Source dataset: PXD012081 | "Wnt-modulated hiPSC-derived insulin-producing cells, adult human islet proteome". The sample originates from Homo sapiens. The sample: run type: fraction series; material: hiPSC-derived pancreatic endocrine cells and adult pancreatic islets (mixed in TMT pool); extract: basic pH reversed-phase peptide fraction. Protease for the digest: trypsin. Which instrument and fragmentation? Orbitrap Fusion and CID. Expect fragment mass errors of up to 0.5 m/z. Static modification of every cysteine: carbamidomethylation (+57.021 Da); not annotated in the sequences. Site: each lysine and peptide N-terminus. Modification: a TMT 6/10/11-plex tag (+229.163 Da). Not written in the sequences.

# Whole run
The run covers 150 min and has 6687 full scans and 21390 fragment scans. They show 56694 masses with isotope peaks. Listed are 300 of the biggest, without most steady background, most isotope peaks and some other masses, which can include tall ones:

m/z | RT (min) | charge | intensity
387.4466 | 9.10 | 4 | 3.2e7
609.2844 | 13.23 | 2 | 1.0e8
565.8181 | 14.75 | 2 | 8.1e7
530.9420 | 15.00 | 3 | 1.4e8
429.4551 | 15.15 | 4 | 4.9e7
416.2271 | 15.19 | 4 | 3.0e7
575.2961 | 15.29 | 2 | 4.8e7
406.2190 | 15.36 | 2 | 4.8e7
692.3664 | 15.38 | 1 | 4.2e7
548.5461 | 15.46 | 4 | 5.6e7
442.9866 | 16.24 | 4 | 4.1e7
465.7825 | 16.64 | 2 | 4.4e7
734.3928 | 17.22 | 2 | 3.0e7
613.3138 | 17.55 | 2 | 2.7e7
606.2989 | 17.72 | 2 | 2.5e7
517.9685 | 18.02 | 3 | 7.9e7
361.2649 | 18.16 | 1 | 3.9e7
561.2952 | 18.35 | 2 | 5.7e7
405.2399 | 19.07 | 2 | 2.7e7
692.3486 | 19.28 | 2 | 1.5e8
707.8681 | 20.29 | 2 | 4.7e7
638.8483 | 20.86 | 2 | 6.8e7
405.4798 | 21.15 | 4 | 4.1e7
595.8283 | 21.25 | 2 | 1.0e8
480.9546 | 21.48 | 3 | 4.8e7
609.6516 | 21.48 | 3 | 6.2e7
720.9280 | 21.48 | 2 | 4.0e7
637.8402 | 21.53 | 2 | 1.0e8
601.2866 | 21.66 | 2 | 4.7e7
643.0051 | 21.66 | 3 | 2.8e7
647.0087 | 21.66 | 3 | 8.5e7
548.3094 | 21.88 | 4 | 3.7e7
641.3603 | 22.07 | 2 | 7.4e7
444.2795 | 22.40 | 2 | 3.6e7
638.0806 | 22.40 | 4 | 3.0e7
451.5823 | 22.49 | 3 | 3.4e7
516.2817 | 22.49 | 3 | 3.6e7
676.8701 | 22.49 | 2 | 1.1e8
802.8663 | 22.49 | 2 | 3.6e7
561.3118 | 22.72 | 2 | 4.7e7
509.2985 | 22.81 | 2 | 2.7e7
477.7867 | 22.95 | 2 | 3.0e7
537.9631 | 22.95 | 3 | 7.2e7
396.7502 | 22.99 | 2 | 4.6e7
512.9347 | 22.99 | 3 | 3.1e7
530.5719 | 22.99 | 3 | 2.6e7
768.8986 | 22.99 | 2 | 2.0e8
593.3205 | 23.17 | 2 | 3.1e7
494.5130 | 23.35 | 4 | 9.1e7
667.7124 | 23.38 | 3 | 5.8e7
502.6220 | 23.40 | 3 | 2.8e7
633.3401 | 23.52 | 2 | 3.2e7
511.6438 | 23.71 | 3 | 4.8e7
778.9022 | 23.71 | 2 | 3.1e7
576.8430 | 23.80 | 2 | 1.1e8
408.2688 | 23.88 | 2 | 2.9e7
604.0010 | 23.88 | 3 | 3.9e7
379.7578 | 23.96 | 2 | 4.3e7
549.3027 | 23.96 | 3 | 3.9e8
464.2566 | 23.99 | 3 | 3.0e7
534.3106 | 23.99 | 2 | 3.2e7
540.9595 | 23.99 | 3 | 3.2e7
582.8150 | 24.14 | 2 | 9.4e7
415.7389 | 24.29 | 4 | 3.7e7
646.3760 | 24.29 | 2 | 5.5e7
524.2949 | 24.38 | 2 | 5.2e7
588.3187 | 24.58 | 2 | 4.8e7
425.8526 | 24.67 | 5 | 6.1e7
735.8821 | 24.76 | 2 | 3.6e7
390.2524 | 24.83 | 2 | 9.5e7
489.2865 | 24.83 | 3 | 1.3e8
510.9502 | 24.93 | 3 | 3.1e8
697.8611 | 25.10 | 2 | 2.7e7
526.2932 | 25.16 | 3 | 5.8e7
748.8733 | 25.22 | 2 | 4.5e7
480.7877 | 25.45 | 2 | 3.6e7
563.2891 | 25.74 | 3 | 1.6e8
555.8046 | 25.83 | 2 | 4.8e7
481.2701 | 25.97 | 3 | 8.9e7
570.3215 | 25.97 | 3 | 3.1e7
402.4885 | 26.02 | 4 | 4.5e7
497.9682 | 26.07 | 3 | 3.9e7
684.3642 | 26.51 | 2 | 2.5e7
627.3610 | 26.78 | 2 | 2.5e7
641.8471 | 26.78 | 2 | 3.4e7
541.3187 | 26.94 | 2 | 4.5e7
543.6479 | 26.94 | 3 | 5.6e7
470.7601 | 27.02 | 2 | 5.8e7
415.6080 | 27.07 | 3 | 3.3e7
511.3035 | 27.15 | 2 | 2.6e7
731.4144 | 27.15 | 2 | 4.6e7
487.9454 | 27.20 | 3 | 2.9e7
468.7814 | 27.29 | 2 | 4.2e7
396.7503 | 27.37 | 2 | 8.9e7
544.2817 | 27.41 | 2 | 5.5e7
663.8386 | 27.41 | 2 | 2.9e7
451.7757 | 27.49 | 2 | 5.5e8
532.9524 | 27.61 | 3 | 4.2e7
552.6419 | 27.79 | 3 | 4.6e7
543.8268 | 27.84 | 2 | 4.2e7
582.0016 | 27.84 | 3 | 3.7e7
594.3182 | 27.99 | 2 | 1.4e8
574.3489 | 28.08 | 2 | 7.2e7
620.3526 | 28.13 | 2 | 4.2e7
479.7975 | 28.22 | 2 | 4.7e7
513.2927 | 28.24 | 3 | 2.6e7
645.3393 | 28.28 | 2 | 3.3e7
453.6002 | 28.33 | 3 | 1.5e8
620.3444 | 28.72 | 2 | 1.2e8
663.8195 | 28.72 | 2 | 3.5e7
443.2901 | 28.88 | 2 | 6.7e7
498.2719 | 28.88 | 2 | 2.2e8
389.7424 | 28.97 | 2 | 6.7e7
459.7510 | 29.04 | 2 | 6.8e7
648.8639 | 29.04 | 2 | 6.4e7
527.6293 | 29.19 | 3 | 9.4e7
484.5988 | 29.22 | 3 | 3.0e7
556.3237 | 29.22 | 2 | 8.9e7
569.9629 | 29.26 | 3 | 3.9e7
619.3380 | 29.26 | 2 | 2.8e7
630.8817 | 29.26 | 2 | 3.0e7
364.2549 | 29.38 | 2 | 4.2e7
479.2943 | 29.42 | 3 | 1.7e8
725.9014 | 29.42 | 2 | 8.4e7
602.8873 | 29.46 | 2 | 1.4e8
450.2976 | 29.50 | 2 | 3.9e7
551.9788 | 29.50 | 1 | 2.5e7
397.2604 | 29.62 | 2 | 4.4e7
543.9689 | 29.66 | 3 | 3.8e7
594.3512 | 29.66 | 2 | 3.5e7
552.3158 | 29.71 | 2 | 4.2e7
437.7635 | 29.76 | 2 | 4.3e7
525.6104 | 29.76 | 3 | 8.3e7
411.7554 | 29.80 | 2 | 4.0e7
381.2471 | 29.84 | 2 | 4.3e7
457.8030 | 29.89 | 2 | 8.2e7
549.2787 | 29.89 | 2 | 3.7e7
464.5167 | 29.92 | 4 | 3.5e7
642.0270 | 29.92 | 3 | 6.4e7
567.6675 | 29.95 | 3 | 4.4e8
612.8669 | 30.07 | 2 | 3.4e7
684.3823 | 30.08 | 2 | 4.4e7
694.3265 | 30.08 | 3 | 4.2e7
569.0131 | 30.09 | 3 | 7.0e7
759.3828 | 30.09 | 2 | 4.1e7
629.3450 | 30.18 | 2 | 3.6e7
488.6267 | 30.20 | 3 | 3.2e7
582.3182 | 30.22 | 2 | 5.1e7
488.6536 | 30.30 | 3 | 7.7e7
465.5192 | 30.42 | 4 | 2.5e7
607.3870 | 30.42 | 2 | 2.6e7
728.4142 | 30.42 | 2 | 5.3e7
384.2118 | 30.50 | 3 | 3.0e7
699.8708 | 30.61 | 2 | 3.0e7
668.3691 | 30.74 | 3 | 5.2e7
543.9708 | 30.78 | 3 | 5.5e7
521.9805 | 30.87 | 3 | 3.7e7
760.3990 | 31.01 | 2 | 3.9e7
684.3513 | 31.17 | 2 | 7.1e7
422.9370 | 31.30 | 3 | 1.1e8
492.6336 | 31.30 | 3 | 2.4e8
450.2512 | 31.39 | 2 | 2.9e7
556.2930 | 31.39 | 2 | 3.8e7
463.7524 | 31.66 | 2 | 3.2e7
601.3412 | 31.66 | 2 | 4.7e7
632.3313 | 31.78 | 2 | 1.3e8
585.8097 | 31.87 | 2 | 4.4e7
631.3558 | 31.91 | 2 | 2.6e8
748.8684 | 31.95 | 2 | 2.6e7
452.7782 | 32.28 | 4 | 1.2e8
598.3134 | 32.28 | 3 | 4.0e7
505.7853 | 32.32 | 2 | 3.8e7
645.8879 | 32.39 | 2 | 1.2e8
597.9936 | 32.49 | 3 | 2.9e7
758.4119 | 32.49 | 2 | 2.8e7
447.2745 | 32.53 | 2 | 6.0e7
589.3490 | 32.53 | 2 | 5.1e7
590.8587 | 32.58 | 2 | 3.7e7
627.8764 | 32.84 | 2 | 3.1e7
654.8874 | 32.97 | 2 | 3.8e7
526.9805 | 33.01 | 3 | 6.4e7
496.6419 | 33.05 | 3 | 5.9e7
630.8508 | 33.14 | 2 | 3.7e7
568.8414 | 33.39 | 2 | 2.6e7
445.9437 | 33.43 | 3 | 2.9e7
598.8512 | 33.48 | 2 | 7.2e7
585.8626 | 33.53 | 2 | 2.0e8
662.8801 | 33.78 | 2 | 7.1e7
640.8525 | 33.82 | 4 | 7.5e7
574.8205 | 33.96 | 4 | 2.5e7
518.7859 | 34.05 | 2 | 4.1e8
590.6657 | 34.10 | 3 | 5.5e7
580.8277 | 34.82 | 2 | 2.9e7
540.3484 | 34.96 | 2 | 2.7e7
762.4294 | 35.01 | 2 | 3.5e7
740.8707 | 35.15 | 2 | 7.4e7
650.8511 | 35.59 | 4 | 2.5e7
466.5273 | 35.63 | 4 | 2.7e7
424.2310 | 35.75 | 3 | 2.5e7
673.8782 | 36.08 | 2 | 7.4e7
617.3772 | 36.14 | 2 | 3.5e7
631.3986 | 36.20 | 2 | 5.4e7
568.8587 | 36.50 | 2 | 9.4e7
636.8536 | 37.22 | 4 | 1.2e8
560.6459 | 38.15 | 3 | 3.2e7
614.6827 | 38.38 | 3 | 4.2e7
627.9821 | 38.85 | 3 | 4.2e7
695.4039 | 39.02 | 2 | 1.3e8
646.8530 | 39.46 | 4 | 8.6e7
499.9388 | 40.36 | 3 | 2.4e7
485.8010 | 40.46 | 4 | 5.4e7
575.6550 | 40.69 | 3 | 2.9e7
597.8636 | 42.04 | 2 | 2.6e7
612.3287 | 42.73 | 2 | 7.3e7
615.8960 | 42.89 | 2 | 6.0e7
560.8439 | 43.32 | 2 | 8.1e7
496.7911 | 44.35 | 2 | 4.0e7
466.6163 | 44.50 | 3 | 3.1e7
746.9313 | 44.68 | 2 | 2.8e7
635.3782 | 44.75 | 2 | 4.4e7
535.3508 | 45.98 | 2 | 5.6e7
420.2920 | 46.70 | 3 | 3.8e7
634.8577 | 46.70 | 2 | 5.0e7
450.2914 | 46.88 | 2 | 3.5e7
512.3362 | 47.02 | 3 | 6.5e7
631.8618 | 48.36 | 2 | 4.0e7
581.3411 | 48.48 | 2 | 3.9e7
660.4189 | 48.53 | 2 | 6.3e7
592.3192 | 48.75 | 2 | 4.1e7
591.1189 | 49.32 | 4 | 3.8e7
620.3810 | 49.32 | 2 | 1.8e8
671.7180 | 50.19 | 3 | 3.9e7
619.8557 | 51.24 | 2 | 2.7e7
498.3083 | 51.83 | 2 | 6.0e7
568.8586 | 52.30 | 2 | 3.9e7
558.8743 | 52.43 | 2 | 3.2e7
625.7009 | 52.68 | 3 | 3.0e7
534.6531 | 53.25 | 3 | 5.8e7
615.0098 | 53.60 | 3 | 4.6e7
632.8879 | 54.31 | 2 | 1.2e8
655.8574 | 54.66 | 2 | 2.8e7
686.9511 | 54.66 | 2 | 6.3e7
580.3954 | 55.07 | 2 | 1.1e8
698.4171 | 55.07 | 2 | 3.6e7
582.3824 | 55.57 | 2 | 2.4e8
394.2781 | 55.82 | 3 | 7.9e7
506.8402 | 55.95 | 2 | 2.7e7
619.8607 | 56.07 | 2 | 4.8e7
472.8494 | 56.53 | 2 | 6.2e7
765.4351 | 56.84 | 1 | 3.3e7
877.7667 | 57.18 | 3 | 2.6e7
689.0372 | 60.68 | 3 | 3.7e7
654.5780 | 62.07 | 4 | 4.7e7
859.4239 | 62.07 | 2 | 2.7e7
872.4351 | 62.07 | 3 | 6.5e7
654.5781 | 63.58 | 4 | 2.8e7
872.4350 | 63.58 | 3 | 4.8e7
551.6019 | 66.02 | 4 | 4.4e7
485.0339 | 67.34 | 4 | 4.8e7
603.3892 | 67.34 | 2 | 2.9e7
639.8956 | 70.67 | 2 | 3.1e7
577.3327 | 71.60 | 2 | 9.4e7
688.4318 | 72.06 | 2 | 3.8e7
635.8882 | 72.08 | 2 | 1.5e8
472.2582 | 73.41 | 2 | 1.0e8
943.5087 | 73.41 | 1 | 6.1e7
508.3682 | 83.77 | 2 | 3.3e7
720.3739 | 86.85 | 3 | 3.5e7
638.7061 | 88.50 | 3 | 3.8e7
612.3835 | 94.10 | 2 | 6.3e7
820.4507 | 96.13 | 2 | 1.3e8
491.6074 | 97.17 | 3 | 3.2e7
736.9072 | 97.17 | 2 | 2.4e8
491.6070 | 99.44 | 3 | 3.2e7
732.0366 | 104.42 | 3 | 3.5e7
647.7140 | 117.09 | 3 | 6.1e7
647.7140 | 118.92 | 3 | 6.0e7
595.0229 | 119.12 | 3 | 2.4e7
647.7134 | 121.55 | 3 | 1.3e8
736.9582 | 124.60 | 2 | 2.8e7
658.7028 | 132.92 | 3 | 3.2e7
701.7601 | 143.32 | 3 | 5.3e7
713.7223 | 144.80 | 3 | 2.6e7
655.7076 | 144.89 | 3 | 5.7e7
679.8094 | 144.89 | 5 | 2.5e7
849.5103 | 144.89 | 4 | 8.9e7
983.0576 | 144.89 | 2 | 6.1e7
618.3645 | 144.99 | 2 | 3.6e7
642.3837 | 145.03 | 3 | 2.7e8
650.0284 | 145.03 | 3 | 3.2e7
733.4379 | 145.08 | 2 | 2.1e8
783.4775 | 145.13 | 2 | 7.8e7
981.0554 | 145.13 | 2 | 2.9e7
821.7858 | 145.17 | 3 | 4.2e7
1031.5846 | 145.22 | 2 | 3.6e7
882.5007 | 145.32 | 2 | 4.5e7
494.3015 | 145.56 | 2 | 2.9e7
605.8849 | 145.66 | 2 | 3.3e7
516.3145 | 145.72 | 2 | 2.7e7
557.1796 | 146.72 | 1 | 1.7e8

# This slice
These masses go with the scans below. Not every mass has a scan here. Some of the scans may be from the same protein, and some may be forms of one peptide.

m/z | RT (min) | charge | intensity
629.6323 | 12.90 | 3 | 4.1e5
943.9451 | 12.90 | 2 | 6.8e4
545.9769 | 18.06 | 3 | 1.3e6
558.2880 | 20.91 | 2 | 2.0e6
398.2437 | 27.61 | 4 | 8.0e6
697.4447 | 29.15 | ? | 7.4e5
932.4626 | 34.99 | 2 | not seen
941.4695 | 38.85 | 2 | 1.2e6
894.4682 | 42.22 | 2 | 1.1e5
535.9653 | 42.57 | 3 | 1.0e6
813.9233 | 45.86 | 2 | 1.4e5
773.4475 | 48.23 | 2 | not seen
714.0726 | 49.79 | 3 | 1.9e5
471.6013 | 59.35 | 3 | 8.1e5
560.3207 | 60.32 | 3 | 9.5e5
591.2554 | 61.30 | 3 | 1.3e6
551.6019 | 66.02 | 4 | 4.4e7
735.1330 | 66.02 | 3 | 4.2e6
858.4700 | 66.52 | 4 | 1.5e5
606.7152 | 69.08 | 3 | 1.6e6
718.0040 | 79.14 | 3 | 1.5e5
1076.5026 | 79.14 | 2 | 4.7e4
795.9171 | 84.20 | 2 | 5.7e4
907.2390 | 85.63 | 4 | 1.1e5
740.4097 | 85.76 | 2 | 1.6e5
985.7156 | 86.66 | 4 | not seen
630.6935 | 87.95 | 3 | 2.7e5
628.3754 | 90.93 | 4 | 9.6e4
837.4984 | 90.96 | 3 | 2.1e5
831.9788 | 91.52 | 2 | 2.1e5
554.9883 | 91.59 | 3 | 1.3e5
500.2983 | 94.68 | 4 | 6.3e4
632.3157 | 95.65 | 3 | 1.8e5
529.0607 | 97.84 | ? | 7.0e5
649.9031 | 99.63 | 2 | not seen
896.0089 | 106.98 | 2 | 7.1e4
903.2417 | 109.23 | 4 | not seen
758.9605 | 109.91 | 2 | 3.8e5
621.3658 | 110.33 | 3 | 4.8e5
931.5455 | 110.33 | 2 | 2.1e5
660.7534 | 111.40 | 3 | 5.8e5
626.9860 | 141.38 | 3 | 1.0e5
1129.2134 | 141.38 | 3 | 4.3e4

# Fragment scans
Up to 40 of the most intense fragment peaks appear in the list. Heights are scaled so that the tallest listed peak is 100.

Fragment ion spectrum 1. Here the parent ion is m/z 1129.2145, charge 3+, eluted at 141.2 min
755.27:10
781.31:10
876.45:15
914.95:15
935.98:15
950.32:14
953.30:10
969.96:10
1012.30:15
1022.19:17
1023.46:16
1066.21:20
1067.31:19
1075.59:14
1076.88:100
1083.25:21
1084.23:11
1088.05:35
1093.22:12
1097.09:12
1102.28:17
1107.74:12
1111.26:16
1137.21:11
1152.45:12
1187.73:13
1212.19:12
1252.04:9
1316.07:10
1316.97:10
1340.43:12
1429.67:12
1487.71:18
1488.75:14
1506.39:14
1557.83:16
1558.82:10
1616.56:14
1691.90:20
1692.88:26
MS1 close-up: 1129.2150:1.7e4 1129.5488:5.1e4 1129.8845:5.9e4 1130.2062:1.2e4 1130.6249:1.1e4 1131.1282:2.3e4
First choice: YSETATAIAYEQHGFFEQAQESYEK (0.99)
Source protein: Transformation/transcription domain-associated protein (TRRAP, Q9Y4A5)
Peak annotations: 755.27 is y4, 781.31 is b5, 876.45 is b14 2+, 914.95 is y13 2+, 950.32 is b15 2+, 953.30 is b7, 1012.30 is y6, 1023.46 is b16 2+, 1066.21 is b8 or y7-NH3, 1083.25 is y7, 1084.23 is y7 iso1, 1088.05 is b17 2+, 1187.73 is b19 2+, 1316.07 is b21 2+, 1340.43 is y9, 1429.67 is b11, 1487.71 is y10, 1488.75 is y10 iso1, 1616.56 is y11-H2O

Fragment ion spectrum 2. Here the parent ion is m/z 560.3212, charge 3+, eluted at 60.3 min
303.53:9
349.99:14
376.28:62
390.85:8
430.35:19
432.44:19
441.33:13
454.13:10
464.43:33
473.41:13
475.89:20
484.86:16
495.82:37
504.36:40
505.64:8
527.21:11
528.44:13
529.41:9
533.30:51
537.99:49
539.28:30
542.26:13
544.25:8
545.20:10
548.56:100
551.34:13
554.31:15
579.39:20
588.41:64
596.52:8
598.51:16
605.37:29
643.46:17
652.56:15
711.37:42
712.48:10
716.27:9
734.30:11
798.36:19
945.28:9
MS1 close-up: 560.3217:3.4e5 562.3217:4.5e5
First choice: SIPALSM[+15.9949]ETQK (0.99)
Source protein: Chromosome alignment-maintaining phosphoprotein 1 (CHAMP1, Q96JM3)
Peak annotations: 376.28 is y1, 390.85 is b6-H2O 2+, 430.35 is b2, 441.33 is y5 2+, 464.43 is b7-H2O 2+, 473.41 is b7 2+, 484.86 is y6 2+, 504.36 is y2, 527.21 is b3, 537.99 is b8 2+, 579.39 is b9-H2O 2+, 588.41 is b9 2+, 598.51 is b4, 605.37 is y3, 643.46 is b10-H2O 2+, 652.56 is b10 2+, 711.37 is b5, 712.48 is b5 iso1, 734.30 is y4, 798.36 is b6

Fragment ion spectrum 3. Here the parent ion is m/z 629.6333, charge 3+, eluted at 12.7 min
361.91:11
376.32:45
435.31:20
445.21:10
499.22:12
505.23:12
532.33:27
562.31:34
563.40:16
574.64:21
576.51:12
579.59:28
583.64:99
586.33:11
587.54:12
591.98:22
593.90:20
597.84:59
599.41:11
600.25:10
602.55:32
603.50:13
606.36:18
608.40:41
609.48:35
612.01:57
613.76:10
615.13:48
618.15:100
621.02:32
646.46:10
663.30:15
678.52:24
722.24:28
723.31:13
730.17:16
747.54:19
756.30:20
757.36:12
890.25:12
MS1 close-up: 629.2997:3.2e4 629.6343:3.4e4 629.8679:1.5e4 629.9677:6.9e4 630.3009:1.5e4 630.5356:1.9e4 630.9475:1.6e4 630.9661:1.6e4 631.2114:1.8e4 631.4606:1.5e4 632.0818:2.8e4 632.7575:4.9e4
First choice: SQSPTCQM[+15.9949]CGEK (0.99)
Source protein: Tetraspanin-31 (TSPAN31, Q12999)
Peak annotations: 361.91 is y4 2+, 376.32 is y1, 435.31 is y5 2+, 445.21 is b2, 499.22 is y6 2+, 505.23 is y2, 532.33 is b3, 562.31 is y3, 563.40 is y3 iso1, 579.59 is y7 2+, 583.64 is b8 2+, 663.30 is b9 2+, 678.52 is y9 2+, 722.24 is y4 or y10 2+, 756.30 is b11 2+, 890.25 is b6

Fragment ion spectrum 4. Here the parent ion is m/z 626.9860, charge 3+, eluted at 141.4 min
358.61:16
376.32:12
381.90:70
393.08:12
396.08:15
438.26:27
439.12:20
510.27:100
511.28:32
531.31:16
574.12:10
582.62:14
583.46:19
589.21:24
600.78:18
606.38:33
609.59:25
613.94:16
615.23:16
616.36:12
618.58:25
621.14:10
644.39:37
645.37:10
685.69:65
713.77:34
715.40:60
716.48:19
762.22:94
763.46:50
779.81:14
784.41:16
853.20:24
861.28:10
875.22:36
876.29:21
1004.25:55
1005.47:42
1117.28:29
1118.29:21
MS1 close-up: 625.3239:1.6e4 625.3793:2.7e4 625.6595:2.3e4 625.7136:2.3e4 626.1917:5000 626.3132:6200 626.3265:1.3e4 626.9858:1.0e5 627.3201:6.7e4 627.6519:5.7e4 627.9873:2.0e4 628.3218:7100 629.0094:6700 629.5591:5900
First choice: ITSLACEIHDGMFR (0.99)
Source protein: Membrane-bound glycerophospholipid O-acyltransferase 2 (MBOAT2, Q6ZWT7)
Peak annotations: 438.26 is y7 2+, 510.27 is y4, 511.28 is y4 iso1, 531.31 is b3, 582.62 is y9 2+, 618.58 is y10 2+ or b9-H2O 2+, 621.14 is prec-H2O 3+, 644.39 is b4, 645.37 is b4 iso1, 685.69 is b10 2+, 713.77 is b11 2+, 715.40 is b5, 716.48 is b5 iso1, 762.22 is y6, 779.81 is b12 2+, 853.20 is b13 2+, 875.22 is y7 or b6, 1004.25 is y8, 1117.28 is b8, 1118.29 is b8 iso1

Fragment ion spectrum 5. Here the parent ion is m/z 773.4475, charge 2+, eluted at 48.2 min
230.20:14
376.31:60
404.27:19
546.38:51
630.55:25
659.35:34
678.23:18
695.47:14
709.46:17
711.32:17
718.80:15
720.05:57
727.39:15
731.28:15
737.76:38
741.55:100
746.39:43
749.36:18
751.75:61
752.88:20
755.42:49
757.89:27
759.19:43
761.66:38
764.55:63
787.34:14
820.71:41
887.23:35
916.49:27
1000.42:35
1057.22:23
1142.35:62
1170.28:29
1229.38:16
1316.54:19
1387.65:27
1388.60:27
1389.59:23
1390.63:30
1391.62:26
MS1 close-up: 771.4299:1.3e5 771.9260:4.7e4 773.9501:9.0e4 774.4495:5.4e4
First choice: SSPEEQLGIK (0.99)
Source protein: E3 ubiquitin-protein ligase LNX (LNX1, Q8TBB1)
Peak annotations: 376.31 is y1, 404.27 is b2, 546.38 is y3, 659.35 is y4, 731.28 is a5, 759.19 is b5, 764.55 is prec-H2O 2+, 787.34 is y5, 887.23 is b6, 916.49 is y6, 1000.42 is b7, 1057.22 is b8, 1142.35 is y8, 1170.28 is b9, 1229.38 is y9

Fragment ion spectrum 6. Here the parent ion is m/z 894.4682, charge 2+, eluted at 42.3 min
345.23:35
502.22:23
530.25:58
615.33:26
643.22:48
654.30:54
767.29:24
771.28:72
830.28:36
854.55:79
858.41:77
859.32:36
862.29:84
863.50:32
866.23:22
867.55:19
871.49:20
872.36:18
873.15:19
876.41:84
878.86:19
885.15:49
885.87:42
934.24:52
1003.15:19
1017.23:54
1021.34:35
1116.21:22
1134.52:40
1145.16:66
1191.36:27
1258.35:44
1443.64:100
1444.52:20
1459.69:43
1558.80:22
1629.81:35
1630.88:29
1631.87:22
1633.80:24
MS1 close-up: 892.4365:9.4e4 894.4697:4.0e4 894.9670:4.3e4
First choice: N[+0.9840]GQIQYSIGGPNPGR (0.99)
Source protein: NHL repeat-containing protein 2 (NHLRC2, Q8NBF2)
Peak annotations: 345.23 is b1, 502.22 is a3, 530.25 is b3, 615.33 is a4, 643.22 is b4, 654.30 is y7, 767.29 is y8, 771.28 is b5, 854.55 is y9, 885.15 is prec-H2O 2+, 934.24 is b6, 1017.23 is y10, 1021.34 is b7, 1134.52 is b8, 1145.16 is y11, 1191.36 is b9, 1258.35 is y12, 1443.64 is y14, 1444.52 is y14 iso1, 1459.69 is b12

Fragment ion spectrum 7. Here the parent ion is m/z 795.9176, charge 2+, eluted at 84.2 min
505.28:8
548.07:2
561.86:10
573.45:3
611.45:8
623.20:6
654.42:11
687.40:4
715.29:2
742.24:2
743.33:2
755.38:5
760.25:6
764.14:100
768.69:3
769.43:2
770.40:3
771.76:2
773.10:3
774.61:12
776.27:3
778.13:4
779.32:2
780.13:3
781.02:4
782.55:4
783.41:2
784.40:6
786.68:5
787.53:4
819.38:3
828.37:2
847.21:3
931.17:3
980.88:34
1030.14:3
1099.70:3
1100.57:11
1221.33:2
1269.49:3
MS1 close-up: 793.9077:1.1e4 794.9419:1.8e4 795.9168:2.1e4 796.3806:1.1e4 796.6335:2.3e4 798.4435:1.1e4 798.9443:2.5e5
First choice: NAWNIIQAEM[+15.9949]R (0.90)
Source protein: Tetraspanin-9 (TSPAN9, O75954)
Peak annotations: 505.28 is y4-NH3, 573.45 is a3, 687.40 is a4, 715.29 is b4, 828.37 is b5, 1269.49 is b9

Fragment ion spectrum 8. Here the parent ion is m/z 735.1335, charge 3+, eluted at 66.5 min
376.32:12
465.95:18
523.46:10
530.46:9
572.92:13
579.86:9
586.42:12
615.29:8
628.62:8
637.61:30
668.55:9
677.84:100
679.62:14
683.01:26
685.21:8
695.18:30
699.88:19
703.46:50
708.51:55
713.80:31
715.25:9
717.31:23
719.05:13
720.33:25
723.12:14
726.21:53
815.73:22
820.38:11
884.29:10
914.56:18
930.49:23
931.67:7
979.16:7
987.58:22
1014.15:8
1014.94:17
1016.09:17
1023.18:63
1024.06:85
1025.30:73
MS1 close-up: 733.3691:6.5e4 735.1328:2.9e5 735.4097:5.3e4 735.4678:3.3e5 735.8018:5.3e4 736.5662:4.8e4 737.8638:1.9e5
First choice: LKDDEVAQLKK (0.99)
Source protein: L-lactate dehydrogenase B chain (LDHB, P07195)
Peak annotations: 376.32 is y1, 465.95 is b4 2+, 523.46 is y5 2+, 530.46 is b5 2+, 572.92 is y6 2+, 579.86 is b6 2+, 637.61 is y7 2+, 679.62 is b8 2+, 695.18 is y8 2+, 815.73 is b3, 914.56 is b10 2+, 930.49 is b4, 931.67 is b4 iso1

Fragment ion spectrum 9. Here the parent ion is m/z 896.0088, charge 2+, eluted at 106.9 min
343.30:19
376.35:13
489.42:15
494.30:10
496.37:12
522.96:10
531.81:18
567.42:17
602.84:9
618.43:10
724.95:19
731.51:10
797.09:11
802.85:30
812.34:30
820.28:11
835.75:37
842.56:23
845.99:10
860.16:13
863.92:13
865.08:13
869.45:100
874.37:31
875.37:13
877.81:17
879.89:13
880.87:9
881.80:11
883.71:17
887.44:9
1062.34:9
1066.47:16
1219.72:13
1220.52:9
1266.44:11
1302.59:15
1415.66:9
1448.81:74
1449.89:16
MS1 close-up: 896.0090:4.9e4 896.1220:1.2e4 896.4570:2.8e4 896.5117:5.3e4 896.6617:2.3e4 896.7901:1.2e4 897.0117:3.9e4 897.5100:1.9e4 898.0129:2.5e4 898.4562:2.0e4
First choice: LPTSGGCSALELK (0.99)
Source protein: Arsenite methyltransferase (AS3MT, Q9HBK9)
Peak annotations: 343.30 is b1, 376.35 is y1, 489.42 is y2, 618.43 is y3, 724.95 is y12 2+, 731.51 is y4, 1302.59 is b11, 1415.66 is b12, 1448.81 is y12, 1449.89 is y12 iso1

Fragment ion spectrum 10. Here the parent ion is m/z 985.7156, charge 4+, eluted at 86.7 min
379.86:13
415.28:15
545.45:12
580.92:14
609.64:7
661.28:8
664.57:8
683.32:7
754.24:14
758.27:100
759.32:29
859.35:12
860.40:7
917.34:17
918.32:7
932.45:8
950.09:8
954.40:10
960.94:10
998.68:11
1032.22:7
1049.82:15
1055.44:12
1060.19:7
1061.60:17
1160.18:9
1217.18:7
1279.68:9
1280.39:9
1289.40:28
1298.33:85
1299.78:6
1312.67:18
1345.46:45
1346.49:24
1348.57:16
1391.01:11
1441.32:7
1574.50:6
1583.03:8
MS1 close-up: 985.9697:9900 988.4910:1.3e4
First choice: GQPGNAYDGAGQPSAAYLSM[+15.9949]SQGAVANANSTPPPYER (0.90)
Source protein: RNA-binding protein 14 (RBM14, Q96PK6)
Peak annotations: 379.86 is y6 2+, 415.28 is b2, 545.45 is b9 2+, 580.92 is b10 2+, 661.28 is y5, 683.32 is b5, 754.24 is b6, 758.27 is y6, 759.32 is y6 iso1, 859.35 is y7, 860.40 is y7 iso1, 917.34 is b7, 918.32 is b7 iso1, 1032.22 is b8, 1060.19 is y9, 1289.40 is y25-H2O 2+ or y25-NH3 2+, 1298.33 is y25 2+, 1312.67 is b25 2+, 1345.46 is b12, 1346.49 is b12 iso1, 1348.57 is b26 2+, 1391.01 is y27 2+

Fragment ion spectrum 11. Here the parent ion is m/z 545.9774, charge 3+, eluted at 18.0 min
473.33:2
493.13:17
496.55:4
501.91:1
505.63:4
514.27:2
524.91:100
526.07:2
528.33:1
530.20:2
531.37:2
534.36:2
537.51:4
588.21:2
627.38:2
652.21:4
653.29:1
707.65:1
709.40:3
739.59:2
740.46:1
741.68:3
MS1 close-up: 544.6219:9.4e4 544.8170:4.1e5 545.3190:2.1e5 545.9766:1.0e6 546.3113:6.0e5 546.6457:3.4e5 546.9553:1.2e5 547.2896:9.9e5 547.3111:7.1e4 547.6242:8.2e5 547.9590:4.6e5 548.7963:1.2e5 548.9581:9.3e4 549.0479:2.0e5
First choice: CM[+15.9949]DKPGPK (0.99)
Source protein: Mitochondrial import inner membrane translocase subunit Tim8 A (TIMM8A, O60220)
Peak annotations: 493.13 is y5 2+, 652.21 is b3, 653.29 is b3 iso1

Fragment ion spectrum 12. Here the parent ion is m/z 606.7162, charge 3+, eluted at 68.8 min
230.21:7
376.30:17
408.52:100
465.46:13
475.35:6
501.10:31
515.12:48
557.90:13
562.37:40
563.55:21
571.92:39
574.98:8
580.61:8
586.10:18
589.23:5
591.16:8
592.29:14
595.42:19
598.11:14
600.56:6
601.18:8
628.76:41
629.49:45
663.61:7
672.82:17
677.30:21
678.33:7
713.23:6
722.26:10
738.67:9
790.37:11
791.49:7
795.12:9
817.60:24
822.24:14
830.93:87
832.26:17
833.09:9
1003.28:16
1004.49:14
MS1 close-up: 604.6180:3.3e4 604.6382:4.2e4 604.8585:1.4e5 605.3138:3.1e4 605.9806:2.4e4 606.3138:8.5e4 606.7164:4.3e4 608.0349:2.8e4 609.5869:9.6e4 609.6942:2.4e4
First choice: IKDGGVIDSVK (0.99)
Source protein: PDZ domain-containing protein GIPC2 (GIPC2, Q8TF65)
Peak annotations: 376.30 is y1, 408.52 is b3 2+, 465.46 is b5 2+, 475.35 is y2, 515.12 is b6 2+, 562.37 is y3, 628.76 is b8 2+, 672.82 is b9 2+, 677.30 is y4, 678.33 is y4 iso1, 722.26 is b10 2+, 738.67 is y10 2+, 790.37 is y5, 791.49 is y5 iso1, 1003.28 is y8

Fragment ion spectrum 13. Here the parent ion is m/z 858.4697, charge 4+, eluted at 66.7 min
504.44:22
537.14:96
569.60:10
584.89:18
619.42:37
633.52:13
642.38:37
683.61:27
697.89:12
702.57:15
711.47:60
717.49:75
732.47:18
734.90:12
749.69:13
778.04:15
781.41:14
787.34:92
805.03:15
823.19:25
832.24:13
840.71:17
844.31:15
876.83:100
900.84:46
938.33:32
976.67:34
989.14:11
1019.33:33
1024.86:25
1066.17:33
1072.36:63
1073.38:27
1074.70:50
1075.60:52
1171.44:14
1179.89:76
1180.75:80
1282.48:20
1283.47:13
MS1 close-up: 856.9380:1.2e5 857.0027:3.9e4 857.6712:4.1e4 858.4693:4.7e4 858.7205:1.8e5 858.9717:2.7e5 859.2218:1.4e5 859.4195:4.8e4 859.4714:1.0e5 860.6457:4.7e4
First choice: QTHVAADQGQEKPQATPLPGDALDQK (0.90)
Source protein: Ras-responsive element-binding protein 1 (RREB1, Q92766)
Peak annotations: 504.44 is y2, 569.60 is b9 2+, 619.42 is y3, 633.52 is b10 2+, 697.89 is b11 2+, 732.47 is y4, 749.69 is b17 3+, 787.34 is b18 3+, 840.71 is y14 2+, 876.83 is b12 2+ or b21 3+, 900.84 is b22 3+, 938.33 is b23 3+, 976.67 is b24 3+, 989.14 is b14 2+, 1019.33 is y15 2+, 1024.86 is b15 2+, 1066.17 is b16-H2O 2+, 1072.36 is y8, 1073.38 is y8 iso1, 1171.44 is b18-H2O 2+

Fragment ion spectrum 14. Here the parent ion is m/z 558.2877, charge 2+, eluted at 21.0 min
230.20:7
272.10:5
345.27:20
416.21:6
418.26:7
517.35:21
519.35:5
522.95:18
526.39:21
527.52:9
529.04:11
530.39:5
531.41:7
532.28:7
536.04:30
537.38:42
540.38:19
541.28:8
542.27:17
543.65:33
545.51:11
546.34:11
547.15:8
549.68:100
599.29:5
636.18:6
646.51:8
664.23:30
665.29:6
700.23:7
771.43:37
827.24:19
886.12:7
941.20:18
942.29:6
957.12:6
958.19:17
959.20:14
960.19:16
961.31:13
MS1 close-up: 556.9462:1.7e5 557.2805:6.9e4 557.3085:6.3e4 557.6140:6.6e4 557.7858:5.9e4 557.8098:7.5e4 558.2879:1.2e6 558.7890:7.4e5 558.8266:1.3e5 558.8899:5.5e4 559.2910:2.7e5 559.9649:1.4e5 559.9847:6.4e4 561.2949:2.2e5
First choice: DATFYNR (0.99)
Source protein: Protein KRI1 homolog (KRI1, Q8N9T8)
Peak annotations: 272.10 is y2-NH3, 345.27 is b1, 416.21 is b2, 517.35 is b3, 549.68 is prec-H2O 2+, 599.29 is y4, 646.51 is b4-H2O, 664.23 is b4, 665.29 is b4 iso1, 700.23 is y5, 771.43 is y6, 827.24 is b5, 941.20 is b6, 942.29 is b6 iso1

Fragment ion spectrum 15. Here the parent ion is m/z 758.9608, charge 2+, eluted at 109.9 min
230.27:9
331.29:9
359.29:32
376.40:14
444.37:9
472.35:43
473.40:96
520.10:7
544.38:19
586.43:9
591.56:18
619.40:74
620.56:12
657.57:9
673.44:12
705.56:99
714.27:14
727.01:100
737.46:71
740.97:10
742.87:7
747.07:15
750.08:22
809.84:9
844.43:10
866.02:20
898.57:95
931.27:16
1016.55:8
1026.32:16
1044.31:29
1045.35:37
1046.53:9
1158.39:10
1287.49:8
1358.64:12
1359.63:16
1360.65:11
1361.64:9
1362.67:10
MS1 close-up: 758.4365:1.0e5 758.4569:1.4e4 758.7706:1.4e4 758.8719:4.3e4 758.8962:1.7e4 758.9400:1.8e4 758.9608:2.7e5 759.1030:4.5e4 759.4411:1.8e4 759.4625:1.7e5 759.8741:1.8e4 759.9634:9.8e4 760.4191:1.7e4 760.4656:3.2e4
First choice: EIFPQSLPK (0.99)
Source protein: Phosphatidylinositol 4,5-bisphosphate 3-kinase catalytic subunit beta isoform (PIK3CB, P42338)
Peak annotations: 331.29 is a1, 359.29 is b1, 376.40 is y1, 444.37 is a2, 472.35 is b2, 473.40 is y2, 586.43 is y3, 591.56 is a3, 619.40 is b3, 620.56 is b3 iso1, 673.44 is y4, 750.08 is prec-H2O 2+, 844.43 is b5, 898.57 is y6, 1016.55 is a7, 1045.35 is y7, 1046.53 is y7 iso1

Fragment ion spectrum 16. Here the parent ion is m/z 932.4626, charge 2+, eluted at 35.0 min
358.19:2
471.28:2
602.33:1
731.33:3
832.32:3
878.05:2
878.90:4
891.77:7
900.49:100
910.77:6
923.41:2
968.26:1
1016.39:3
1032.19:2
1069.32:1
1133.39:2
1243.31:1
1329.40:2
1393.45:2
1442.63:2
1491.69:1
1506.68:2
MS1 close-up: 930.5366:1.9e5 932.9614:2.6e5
First choice: QLMETPANEM[+15.9949]TPTR (0.90)
Source protein: Cytosol aminopeptidase (LAP3, P28838)
Peak annotations: 358.19 is b1, 471.28 is b2, 602.33 is b3, 731.33 is b4, 832.32 is b5, 1491.69 is b11

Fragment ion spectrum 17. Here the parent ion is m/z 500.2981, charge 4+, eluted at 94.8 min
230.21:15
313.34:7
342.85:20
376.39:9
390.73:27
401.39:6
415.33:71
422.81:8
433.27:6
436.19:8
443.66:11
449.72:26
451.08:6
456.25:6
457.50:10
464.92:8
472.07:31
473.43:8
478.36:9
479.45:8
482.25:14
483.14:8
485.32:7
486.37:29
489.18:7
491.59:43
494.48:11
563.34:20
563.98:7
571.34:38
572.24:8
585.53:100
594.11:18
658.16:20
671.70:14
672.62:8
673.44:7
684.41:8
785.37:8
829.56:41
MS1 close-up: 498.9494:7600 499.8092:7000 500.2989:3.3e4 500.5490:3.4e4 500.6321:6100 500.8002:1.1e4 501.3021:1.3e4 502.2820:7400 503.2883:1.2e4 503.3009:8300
First choice: IEVLQKPFICHR (0.99)
Source protein: Peptidyl-prolyl cis-trans isomerase FKBP14 (FKBP14, Q9NWM8)
Peak annotations: 415.33 is y6 2+, 472.07 is y3, 571.34 is b3, 572.24 is b3 iso1, 585.53 is b6 2+, 594.11 is y7 2+, 658.16 is y8 2+, 684.41 is b4, 829.56 is y6

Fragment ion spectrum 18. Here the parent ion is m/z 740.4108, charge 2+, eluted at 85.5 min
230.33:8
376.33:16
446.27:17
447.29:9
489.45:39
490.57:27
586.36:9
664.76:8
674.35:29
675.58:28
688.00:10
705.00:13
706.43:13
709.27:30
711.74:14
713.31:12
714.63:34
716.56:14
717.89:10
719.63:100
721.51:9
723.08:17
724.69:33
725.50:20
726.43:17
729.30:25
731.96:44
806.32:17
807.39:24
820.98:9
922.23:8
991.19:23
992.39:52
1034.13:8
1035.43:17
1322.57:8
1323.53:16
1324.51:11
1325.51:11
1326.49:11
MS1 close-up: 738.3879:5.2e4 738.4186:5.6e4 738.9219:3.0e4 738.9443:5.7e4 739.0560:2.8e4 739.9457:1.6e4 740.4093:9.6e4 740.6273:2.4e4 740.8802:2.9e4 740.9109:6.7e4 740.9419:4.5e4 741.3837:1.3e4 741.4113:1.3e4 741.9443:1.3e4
First choice: TDLDAMDIK (0.98)
Source protein: Chromosome alignment-maintaining phosphoprotein 1 (CHAMP1, Q96JM3)
Peak annotations: 376.33 is y1, 446.27 is b2, 489.45 is y2, 586.36 is y3-H2O, 674.35 is b4, 806.32 is y5

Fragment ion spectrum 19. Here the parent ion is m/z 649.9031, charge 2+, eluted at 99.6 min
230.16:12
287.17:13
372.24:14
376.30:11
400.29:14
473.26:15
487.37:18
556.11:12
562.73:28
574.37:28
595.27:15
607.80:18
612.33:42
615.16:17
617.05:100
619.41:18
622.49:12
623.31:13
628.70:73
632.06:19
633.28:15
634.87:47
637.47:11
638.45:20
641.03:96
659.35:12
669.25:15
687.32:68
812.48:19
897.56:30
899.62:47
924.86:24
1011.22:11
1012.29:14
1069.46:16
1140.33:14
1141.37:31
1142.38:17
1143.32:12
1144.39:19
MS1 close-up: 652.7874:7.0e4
First choice: GISSIPINLR (0.99)
Source protein: Dynamin-3 (DNM3, Q9UQ16)
Peak annotations: 287.17 is b1, 372.24 is a2, 400.29 is b2, 487.37 is b3, 574.37 is b4, 595.27 is y5-NH3, 612.33 is y5, 641.03 is prec-H2O 2+, 687.32 is b5, 812.48 is y7, 897.56 is b7, 899.62 is y8

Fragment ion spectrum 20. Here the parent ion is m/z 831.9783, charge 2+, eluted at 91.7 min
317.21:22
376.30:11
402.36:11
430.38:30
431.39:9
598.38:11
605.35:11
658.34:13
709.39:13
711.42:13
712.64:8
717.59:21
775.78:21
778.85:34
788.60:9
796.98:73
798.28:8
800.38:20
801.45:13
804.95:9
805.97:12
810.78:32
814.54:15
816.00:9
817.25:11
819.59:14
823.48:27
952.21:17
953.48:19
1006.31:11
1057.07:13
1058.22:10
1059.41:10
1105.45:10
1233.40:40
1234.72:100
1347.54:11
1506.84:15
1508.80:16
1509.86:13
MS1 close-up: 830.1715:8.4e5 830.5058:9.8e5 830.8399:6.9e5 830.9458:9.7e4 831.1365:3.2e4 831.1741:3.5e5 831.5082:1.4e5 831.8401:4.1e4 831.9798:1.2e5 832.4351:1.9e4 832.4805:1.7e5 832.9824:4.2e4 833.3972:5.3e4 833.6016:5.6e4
Compared with scan 2, the neutral mass is about 16.00 Da lighter. The peaks in common include that scan's b2, b4, b5, b6, y1 and y3.
First choice: SIPALSMETQK (0.99)
Source protein: Chromosome alignment-maintaining phosphoprotein 1 (CHAMP1, Q96JM3)
Peak annotations: 317.21 is b1, 376.30 is y1, 402.36 is a2, 430.38 is b2, 431.39 is b2 iso1, 598.38 is b4, 605.35 is y3, 711.42 is b5, 798.28 is b6, 1233.40 is y9

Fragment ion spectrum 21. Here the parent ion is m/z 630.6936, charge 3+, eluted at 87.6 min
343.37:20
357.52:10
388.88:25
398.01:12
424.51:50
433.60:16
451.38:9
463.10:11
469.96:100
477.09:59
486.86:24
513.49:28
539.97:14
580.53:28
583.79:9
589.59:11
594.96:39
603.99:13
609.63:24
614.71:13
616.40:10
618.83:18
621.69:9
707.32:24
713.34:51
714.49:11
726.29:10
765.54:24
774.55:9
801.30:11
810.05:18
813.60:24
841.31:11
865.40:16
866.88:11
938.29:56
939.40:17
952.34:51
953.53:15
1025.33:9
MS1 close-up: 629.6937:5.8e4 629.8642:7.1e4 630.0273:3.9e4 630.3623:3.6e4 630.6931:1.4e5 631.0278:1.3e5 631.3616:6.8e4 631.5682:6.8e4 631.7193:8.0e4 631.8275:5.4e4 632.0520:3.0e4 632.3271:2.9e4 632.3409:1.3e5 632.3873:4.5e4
First choice: LPPGLSASPQPSSVAPR (0.99)
Source protein: Pancreas/duodenum homeobox protein 1 (PDX1, P52945)
Peak annotations: 469.96 is y9 2+, 477.09 is b8 2+, 513.49 is y10 2+, 589.59 is b10 2+, 616.40 is y6, 707.32 is b5, 713.34 is y7, 714.49 is y7 iso1, 726.29 is y15 2+, 765.54 is b14-H2O 2+ or y16-H2O 2+, 774.55 is b14 2+ or y16 2+, 810.05 is b15 2+, 841.31 is y8, 865.40 is b7, 938.29 is y9, 939.40 is y9 iso1, 952.34 is b8, 953.53 is b8 iso1, 1025.33 is y10

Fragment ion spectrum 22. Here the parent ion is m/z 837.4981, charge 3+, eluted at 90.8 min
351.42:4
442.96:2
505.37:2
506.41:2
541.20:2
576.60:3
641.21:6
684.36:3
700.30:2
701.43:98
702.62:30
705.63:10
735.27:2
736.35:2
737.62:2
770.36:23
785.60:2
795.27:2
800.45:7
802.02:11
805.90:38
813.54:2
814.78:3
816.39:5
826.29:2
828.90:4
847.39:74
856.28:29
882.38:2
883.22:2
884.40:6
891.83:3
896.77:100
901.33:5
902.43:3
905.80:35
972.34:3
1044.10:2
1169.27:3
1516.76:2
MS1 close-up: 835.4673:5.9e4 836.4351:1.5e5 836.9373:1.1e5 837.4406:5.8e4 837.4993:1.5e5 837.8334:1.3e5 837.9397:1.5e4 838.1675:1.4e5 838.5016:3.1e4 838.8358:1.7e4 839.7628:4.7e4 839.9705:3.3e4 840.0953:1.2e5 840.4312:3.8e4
First choice: KLIAPVAEEEATVPNNK (0.99)
Source protein: L-lactate dehydrogenase B chain (LDHB, P07195)
Peak annotations: 684.36 is y4-NH3, 700.30 is b2, 701.43 is y4, 702.62 is y4 iso1, 705.63 is b9 2+, 770.36 is b10 2+, 795.27 is b3-H2O, 800.45 is y5, 805.90 is b11 2+, 813.54 is b3, 847.39 is b12-NH3 2+ or b12-H2O 2+, 856.28 is b12 2+, 901.33 is y6, 902.43 is y6 iso1, 905.80 is y15 2+ or b13 2+, 972.34 is y7

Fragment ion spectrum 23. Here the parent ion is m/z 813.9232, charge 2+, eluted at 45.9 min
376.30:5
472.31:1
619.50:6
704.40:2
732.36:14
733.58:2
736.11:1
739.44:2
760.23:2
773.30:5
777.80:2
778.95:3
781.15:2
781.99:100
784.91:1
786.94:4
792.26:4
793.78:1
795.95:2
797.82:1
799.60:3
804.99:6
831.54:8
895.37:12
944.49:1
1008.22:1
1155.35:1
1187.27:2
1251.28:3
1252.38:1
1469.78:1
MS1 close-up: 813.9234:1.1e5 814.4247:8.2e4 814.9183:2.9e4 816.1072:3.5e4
First choice: NQFIPCM[+15.9949]DK (0.99)
Source protein: Transformation/transcription domain-associated protein (TRRAP, Q9Y4A5)
Peak annotations: 376.30 is y1, 619.50 is b3, 732.36 is b4, 781.15 is y4-NH3, 804.99 is prec-H2O 2+, 895.37 is y5

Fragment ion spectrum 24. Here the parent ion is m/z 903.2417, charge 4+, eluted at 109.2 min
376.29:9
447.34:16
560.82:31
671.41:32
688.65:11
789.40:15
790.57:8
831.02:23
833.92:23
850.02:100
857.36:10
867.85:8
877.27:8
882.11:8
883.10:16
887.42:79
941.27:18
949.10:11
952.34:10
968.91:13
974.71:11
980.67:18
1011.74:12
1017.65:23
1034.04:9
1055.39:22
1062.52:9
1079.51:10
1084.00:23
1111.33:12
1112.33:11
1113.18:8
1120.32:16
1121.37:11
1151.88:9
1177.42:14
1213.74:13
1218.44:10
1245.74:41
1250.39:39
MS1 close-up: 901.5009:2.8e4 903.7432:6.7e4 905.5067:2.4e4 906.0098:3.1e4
First choice: MPNVPNTQPAIM[+15.9949]KPTEEHPAYTQIAK (0.98)
Source protein: Secretory carrier-associated membrane protein 1 (SCAMP1, O15126)
Peak annotations: 376.29 is y1, 447.34 is y2, 560.82 is y8 2+, 671.41 is b4, 688.65 is y4, 789.40 is y5, 790.57 is y5 iso1, 831.02 is b18 3+, 833.92 is y18 3+, 941.27 is b21 3+, 949.10 is b13 2+, 952.34 is y6, 980.67 is y22 3+, 1017.65 is b23 3+, 1055.39 is b24 3+, 1084.00 is y25 3+, 1177.42 is b17 2+, 1245.74 is b18 2+, 1250.39 is y18 2+

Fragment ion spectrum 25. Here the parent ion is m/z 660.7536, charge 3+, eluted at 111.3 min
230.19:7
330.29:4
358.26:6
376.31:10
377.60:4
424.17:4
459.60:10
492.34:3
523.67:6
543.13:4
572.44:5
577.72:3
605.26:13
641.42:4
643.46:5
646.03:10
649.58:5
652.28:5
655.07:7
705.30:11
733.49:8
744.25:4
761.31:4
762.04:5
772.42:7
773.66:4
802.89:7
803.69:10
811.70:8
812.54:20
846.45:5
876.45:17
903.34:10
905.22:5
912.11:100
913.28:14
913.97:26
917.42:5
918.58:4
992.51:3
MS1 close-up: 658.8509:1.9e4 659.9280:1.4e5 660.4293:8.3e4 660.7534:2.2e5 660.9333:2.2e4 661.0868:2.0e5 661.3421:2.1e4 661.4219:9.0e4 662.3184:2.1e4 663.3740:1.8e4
First choice: QTLSIYQALKK (0.99)
Source protein: Plectin (PLEC, Q15149)
Peak annotations: 376.31 is y1, 572.44 is b3, 605.26 is y6 2+, 641.42 is b4-H2O, 705.30 is y8 2+, 733.49 is y2, 772.42 is b5, 846.45 is y3

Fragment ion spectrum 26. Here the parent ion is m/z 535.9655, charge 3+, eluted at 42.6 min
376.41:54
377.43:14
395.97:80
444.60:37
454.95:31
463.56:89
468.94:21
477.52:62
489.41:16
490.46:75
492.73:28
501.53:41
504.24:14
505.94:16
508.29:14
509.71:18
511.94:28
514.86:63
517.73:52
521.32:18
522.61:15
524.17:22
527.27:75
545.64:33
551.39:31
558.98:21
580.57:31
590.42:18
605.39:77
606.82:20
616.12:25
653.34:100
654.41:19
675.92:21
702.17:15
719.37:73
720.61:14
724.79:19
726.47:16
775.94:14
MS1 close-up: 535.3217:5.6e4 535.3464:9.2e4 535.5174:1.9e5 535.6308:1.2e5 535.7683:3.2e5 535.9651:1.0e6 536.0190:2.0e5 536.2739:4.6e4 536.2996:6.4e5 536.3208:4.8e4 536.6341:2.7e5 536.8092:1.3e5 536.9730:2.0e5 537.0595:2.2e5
First choice: FLDNPHYNK (0.99)
Source protein: Eukaryotic translation initiation factor 2-alpha kinase 3 (EIF2AK3, Q9NZJ5)
Peak annotations: 376.41 is y1, 395.97 is y4 2+, 444.60 is y5 2+, 477.52 is b6 2+, 490.46 is y2 or b2, 501.53 is y6 2+, 558.98 is y7 2+ or b7 2+, 605.39 is b3, 616.12 is b8 2+, 653.34 is y3, 654.41 is y3 iso1, 719.37 is b4

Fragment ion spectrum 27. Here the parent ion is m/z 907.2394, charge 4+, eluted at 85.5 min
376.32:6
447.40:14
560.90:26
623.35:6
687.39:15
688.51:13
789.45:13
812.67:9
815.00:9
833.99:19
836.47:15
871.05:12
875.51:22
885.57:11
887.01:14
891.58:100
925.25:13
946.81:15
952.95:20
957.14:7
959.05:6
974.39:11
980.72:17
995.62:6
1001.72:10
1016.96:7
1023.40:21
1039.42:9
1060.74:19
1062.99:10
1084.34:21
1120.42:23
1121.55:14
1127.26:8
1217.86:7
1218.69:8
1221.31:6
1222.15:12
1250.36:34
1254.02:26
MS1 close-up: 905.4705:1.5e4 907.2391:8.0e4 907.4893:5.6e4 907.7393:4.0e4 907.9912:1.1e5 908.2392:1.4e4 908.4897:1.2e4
Compared with scan 24, the neutral mass is about 15.99 Da heavier. Shared peaks include scan 24's y1, y2, y5, y8 2+, y18 2+ and y18 3+. Moved by the same mass, divided by the ion's charge: scan 24's b4 to 687.39, b13 2+ to 957.14, b18 2+ to 1254.02, b18 3+ to 836.47, b21 3+ to 946.81.
First choice: M[+15.9949]PNVPNTQPAIM[+15.9949]KPTEEHPAYTQIAK (0.90)
Source protein: Secretory carrier-associated membrane protein 1 (SCAMP1, O15126)
Peak annotations: 376.32 is y1, 447.40 is y2, 560.90 is y8 2+, 687.39 is b4, 789.45 is y5, 833.99 is y18 3+, 836.47 is b18 3+, 946.81 is b21 3+, 957.14 is b13 2+, 1060.74 is b24 3+, 1084.34 is b25 3+ or y25 3+, 1120.42 is b16 2+ or y8, 1250.36 is y18 2+, 1254.02 is b18 2+

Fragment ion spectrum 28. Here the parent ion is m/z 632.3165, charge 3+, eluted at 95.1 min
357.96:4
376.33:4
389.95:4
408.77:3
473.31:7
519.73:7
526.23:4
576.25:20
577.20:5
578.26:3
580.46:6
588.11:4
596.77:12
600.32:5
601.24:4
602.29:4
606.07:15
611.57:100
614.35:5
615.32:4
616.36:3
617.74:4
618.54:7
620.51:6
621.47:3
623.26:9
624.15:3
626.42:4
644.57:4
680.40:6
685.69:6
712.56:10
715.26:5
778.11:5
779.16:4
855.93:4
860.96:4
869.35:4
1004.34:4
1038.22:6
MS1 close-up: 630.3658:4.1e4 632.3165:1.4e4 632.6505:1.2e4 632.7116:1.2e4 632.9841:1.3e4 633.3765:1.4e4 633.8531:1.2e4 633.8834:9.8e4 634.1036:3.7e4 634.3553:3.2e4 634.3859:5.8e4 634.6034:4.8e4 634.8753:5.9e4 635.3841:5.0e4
Relative to scan 4, the neutral mass is about 15.99 Da heavier. The peaks in common include that scan's b5. Shifted by that mass, divided by the ion's charge: scan 4's b13 2+ to 860.96, y4 to 526.23, y6 to 778.11.
First choice: ITSLACEIHDGM[+15.9949]FR (0.90)
Source protein: Membrane-bound glycerophospholipid O-acyltransferase 2 (MBOAT2, Q6ZWT7)
Peak annotations: 526.23 is y4, 623.26 is y5-H2O, 715.26 is b5, 778.11 is y6, 860.96 is b13 2+, 1004.34 is b7

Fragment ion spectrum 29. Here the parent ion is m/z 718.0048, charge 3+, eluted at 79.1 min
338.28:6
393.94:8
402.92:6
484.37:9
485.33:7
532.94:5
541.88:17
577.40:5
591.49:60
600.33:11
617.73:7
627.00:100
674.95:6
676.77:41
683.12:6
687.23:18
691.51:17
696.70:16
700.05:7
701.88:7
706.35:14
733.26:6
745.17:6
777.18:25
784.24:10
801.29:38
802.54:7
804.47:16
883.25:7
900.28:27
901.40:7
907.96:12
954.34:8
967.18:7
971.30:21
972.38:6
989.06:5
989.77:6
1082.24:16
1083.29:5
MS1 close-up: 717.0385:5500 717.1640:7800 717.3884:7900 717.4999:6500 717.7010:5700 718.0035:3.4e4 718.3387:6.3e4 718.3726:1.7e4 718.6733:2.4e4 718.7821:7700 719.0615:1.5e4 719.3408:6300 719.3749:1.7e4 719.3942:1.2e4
First choice: GQGCTAYDVAVNSDFYR (0.99)
Source protein: PIH1 domain-containing protein 1 (PIH1D1, Q9NWS0)
Peak annotations: 338.28 is y2, 484.37 is b7 2+, 541.88 is b8 2+, 591.49 is b9 2+, 600.33 is y4, 617.73 is b10-H2O 2+, 627.00 is b10 2+, 674.95 is y11 2+, 676.77 is b11 2+, 687.23 is y5, 777.18 is b13 2+, 784.24 is y6-NH3, 801.29 is y6, 804.47 is b6, 883.25 is y7-NH3, 900.28 is y7, 901.40 is y7 iso1, 907.96 is b15 2+, 954.34 is y8-NH3, 967.18 is b7, 971.30 is y8, 972.38 is y8 iso1, 1082.24 is b8, 1083.29 is b8 iso1

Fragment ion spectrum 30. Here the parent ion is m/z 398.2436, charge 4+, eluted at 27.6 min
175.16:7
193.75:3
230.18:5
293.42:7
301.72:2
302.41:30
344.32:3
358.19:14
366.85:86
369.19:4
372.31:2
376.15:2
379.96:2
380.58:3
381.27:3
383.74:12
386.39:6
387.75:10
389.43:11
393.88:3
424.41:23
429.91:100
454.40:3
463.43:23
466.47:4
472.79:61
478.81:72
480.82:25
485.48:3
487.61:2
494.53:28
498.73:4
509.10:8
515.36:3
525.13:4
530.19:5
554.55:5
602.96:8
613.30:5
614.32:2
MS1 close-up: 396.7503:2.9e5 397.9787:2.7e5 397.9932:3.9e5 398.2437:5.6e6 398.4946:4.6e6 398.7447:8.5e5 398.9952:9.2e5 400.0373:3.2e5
First choice: RPFIDEAKR (0.99)
Source protein: Transcription factor SOX-1 (SOX1, O00570) (or a close relative)
Peak annotations: 175.16 is y1, 302.41 is y3 2+, 366.85 is y4 2+, 372.31 is b4 2+, 386.39 is b1, 424.41 is y5 2+, 429.91 is b5 2+, 472.79 is b8 3+, 480.82 is y6 2+, 494.53 is b6 2+, 554.55 is y7 2+, 602.96 is y8 2+

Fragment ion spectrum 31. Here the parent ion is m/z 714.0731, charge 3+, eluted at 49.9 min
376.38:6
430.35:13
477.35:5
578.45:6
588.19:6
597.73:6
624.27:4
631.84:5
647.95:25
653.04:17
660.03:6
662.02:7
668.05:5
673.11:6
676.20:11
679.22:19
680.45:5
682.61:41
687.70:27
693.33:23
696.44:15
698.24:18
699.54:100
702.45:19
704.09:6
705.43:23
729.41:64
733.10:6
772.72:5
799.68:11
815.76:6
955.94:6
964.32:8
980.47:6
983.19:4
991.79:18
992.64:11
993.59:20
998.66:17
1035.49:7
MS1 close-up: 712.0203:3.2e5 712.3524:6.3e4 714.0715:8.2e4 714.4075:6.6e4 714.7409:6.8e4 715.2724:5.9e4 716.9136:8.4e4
First choice: GFLERPSSASTVTTTK (0.90)
Source protein: V-set and immunoglobulin domain-containing protein 2 (VSIG2, Q96IQ7)
Peak annotations: 376.38 is y1, 477.35 is y2, 578.45 is y3, 676.20 is b4, 679.22 is y4, 733.10 is y12 2+, 998.66 is b7-H2O

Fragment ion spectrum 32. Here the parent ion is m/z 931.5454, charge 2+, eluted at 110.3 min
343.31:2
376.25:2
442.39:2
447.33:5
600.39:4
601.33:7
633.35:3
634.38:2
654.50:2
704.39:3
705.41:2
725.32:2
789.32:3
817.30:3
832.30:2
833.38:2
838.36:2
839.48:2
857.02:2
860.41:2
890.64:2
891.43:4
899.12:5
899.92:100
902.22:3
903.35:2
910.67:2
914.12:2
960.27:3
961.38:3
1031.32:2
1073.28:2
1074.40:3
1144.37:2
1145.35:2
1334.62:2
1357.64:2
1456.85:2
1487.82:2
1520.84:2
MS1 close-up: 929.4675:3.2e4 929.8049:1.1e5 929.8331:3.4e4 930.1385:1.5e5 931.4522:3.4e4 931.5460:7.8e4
First choice: IVM[+15.9949]EAIQQASVAK (0.90)
Source protein: Polyribonucleotide nucleotidyltransferase 1, mitochondrial (PNPT1, Q8TCS8)
Peak annotations: 376.25 is y1, 447.33 is y2, 633.35 is y4, 634.38 is y4 iso1, 704.39 is y5, 789.32 is b5, 832.30 is y6, 902.22 is b6, 903.35 is b6 iso1

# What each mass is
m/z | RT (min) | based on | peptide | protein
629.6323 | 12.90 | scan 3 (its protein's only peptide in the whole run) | SQSPTCQM[+15.9949]CGEK | TSPAN31 (rests on one peptide)
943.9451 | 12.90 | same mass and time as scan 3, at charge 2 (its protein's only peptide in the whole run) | SQSPTCQM[+15.9949]CGEK | TSPAN31 (rests on one peptide)
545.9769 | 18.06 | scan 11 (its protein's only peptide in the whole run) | CM[+15.9949]DKPGPK | TIMM8A (rests on one peptide)
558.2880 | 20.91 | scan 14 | DATFYNR | KRI1
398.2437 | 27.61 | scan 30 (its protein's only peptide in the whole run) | RPFIDEAKR | SOX1 (or a close relative) (rests on one peptide)
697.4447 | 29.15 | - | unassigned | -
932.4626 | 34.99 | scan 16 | QLMETPANEM[+15.9949]TPTR | LAP3
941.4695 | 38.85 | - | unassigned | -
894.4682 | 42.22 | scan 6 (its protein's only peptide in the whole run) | N[+0.9840]GQIQYSIGGPNPGR | NHLRC2 (rests on one peptide)
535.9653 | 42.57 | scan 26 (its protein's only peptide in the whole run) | FLDNPHYNK | EIF2AK3 (rests on one peptide)
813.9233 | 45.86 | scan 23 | NQFIPCM[+15.9949]DK | TRRAP
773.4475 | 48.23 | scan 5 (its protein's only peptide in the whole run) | SSPEEQLGIK | LNX1 (rests on one peptide)
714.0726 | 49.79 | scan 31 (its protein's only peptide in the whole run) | GFLERPSSASTVTTTK | VSIG2 (rests on one peptide)
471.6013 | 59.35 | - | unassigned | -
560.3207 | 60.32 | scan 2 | SIPALSM[+15.9949]ETQK | CHAMP1
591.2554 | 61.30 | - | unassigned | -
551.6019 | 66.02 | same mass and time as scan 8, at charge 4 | LKDDEVAQLKK | LDHB
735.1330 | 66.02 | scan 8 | LKDDEVAQLKK | LDHB
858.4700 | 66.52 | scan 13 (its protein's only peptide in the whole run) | QTHVAADQGQEKPQATPLPGDALDQK | RREB1 (rests on one peptide)
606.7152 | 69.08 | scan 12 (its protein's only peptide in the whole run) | IKDGGVIDSVK | GIPC2 (rests on one peptide)
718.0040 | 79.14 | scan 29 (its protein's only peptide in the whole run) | GQGCTAYDVAVNSDFYR | PIH1D1 (rests on one peptide)
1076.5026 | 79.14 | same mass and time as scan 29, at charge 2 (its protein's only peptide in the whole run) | GQGCTAYDVAVNSDFYR | PIH1D1 (rests on one peptide)
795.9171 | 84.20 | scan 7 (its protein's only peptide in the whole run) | NAWNIIQAEM[+15.9949]R | TSPAN9 (rests on one peptide)
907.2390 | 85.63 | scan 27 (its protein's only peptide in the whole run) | M[+15.9949]PNVPNTQPAIM[+15.9949]KPTEEHPAYTQIAK | SCAMP1 (rests on one peptide)
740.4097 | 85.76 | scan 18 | TDLDAMDIK | CHAMP1
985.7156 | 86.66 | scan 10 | GQPGNAYDGAGQPSAAYLSM[+15.9949]SQGAVANANSTPPPYER | RBM14
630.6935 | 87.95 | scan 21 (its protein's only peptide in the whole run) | LPPGLSASPQPSSVAPR | PDX1 (rests on one peptide)
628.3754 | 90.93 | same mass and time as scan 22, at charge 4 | KLIAPVAEEEATVPNNK | LDHB
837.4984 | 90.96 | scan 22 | KLIAPVAEEEATVPNNK | LDHB
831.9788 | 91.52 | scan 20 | SIPALSMETQK | CHAMP1
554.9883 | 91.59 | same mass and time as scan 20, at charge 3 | SIPALSMETQK | CHAMP1
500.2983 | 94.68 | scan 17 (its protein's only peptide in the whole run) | IEVLQKPFICHR | FKBP14 (rests on one peptide)
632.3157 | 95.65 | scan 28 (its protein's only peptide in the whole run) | ITSLACEIHDGM[+15.9949]FR | MBOAT2 (rests on one peptide)
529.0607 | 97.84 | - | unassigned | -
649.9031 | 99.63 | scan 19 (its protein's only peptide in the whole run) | GISSIPINLR | DNM3 (rests on one peptide)
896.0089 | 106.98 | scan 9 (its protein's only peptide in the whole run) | LPTSGGCSALELK | AS3MT (rests on one peptide)
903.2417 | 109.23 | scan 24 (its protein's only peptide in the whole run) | MPNVPNTQPAIM[+15.9949]KPTEEHPAYTQIAK | SCAMP1 (rests on one peptide)
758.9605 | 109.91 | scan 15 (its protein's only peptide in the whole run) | EIFPQSLPK | PIK3CB (rests on one peptide)
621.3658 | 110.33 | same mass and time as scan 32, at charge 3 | IVM[+15.9949]EAIQQASVAK | PNPT1
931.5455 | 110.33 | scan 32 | IVM[+15.9949]EAIQQASVAK | PNPT1
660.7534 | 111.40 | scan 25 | QTLSIYQALKK | PLEC
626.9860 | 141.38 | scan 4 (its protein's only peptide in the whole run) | ITSLACEIHDGMFR | MBOAT2 (rests on one peptide)
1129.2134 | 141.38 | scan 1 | YSETATAIAYEQHGFFEQAQESYEK | TRRAP

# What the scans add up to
- Scans 1 and 23: 2 peptides of Transformation/transcription domain-associated protein (TRRAP, Q9Y4A5). These scans cover residues 345-353 and 2771-2795 of its 3859 residues.
- Scans 2, 18 and 20: 2 peptides of Chromosome alignment-maintaining phosphoprotein 1 (CHAMP1, Q96JM3). These scans cover residues 126-136 and 639-647 of its 812 residues.
- Scans 8 and 22: 2 peptides of L-lactate dehydrogenase B chain (LDHB, P07195). These scans cover residues 7-23 and 309-319 of its 334 residues.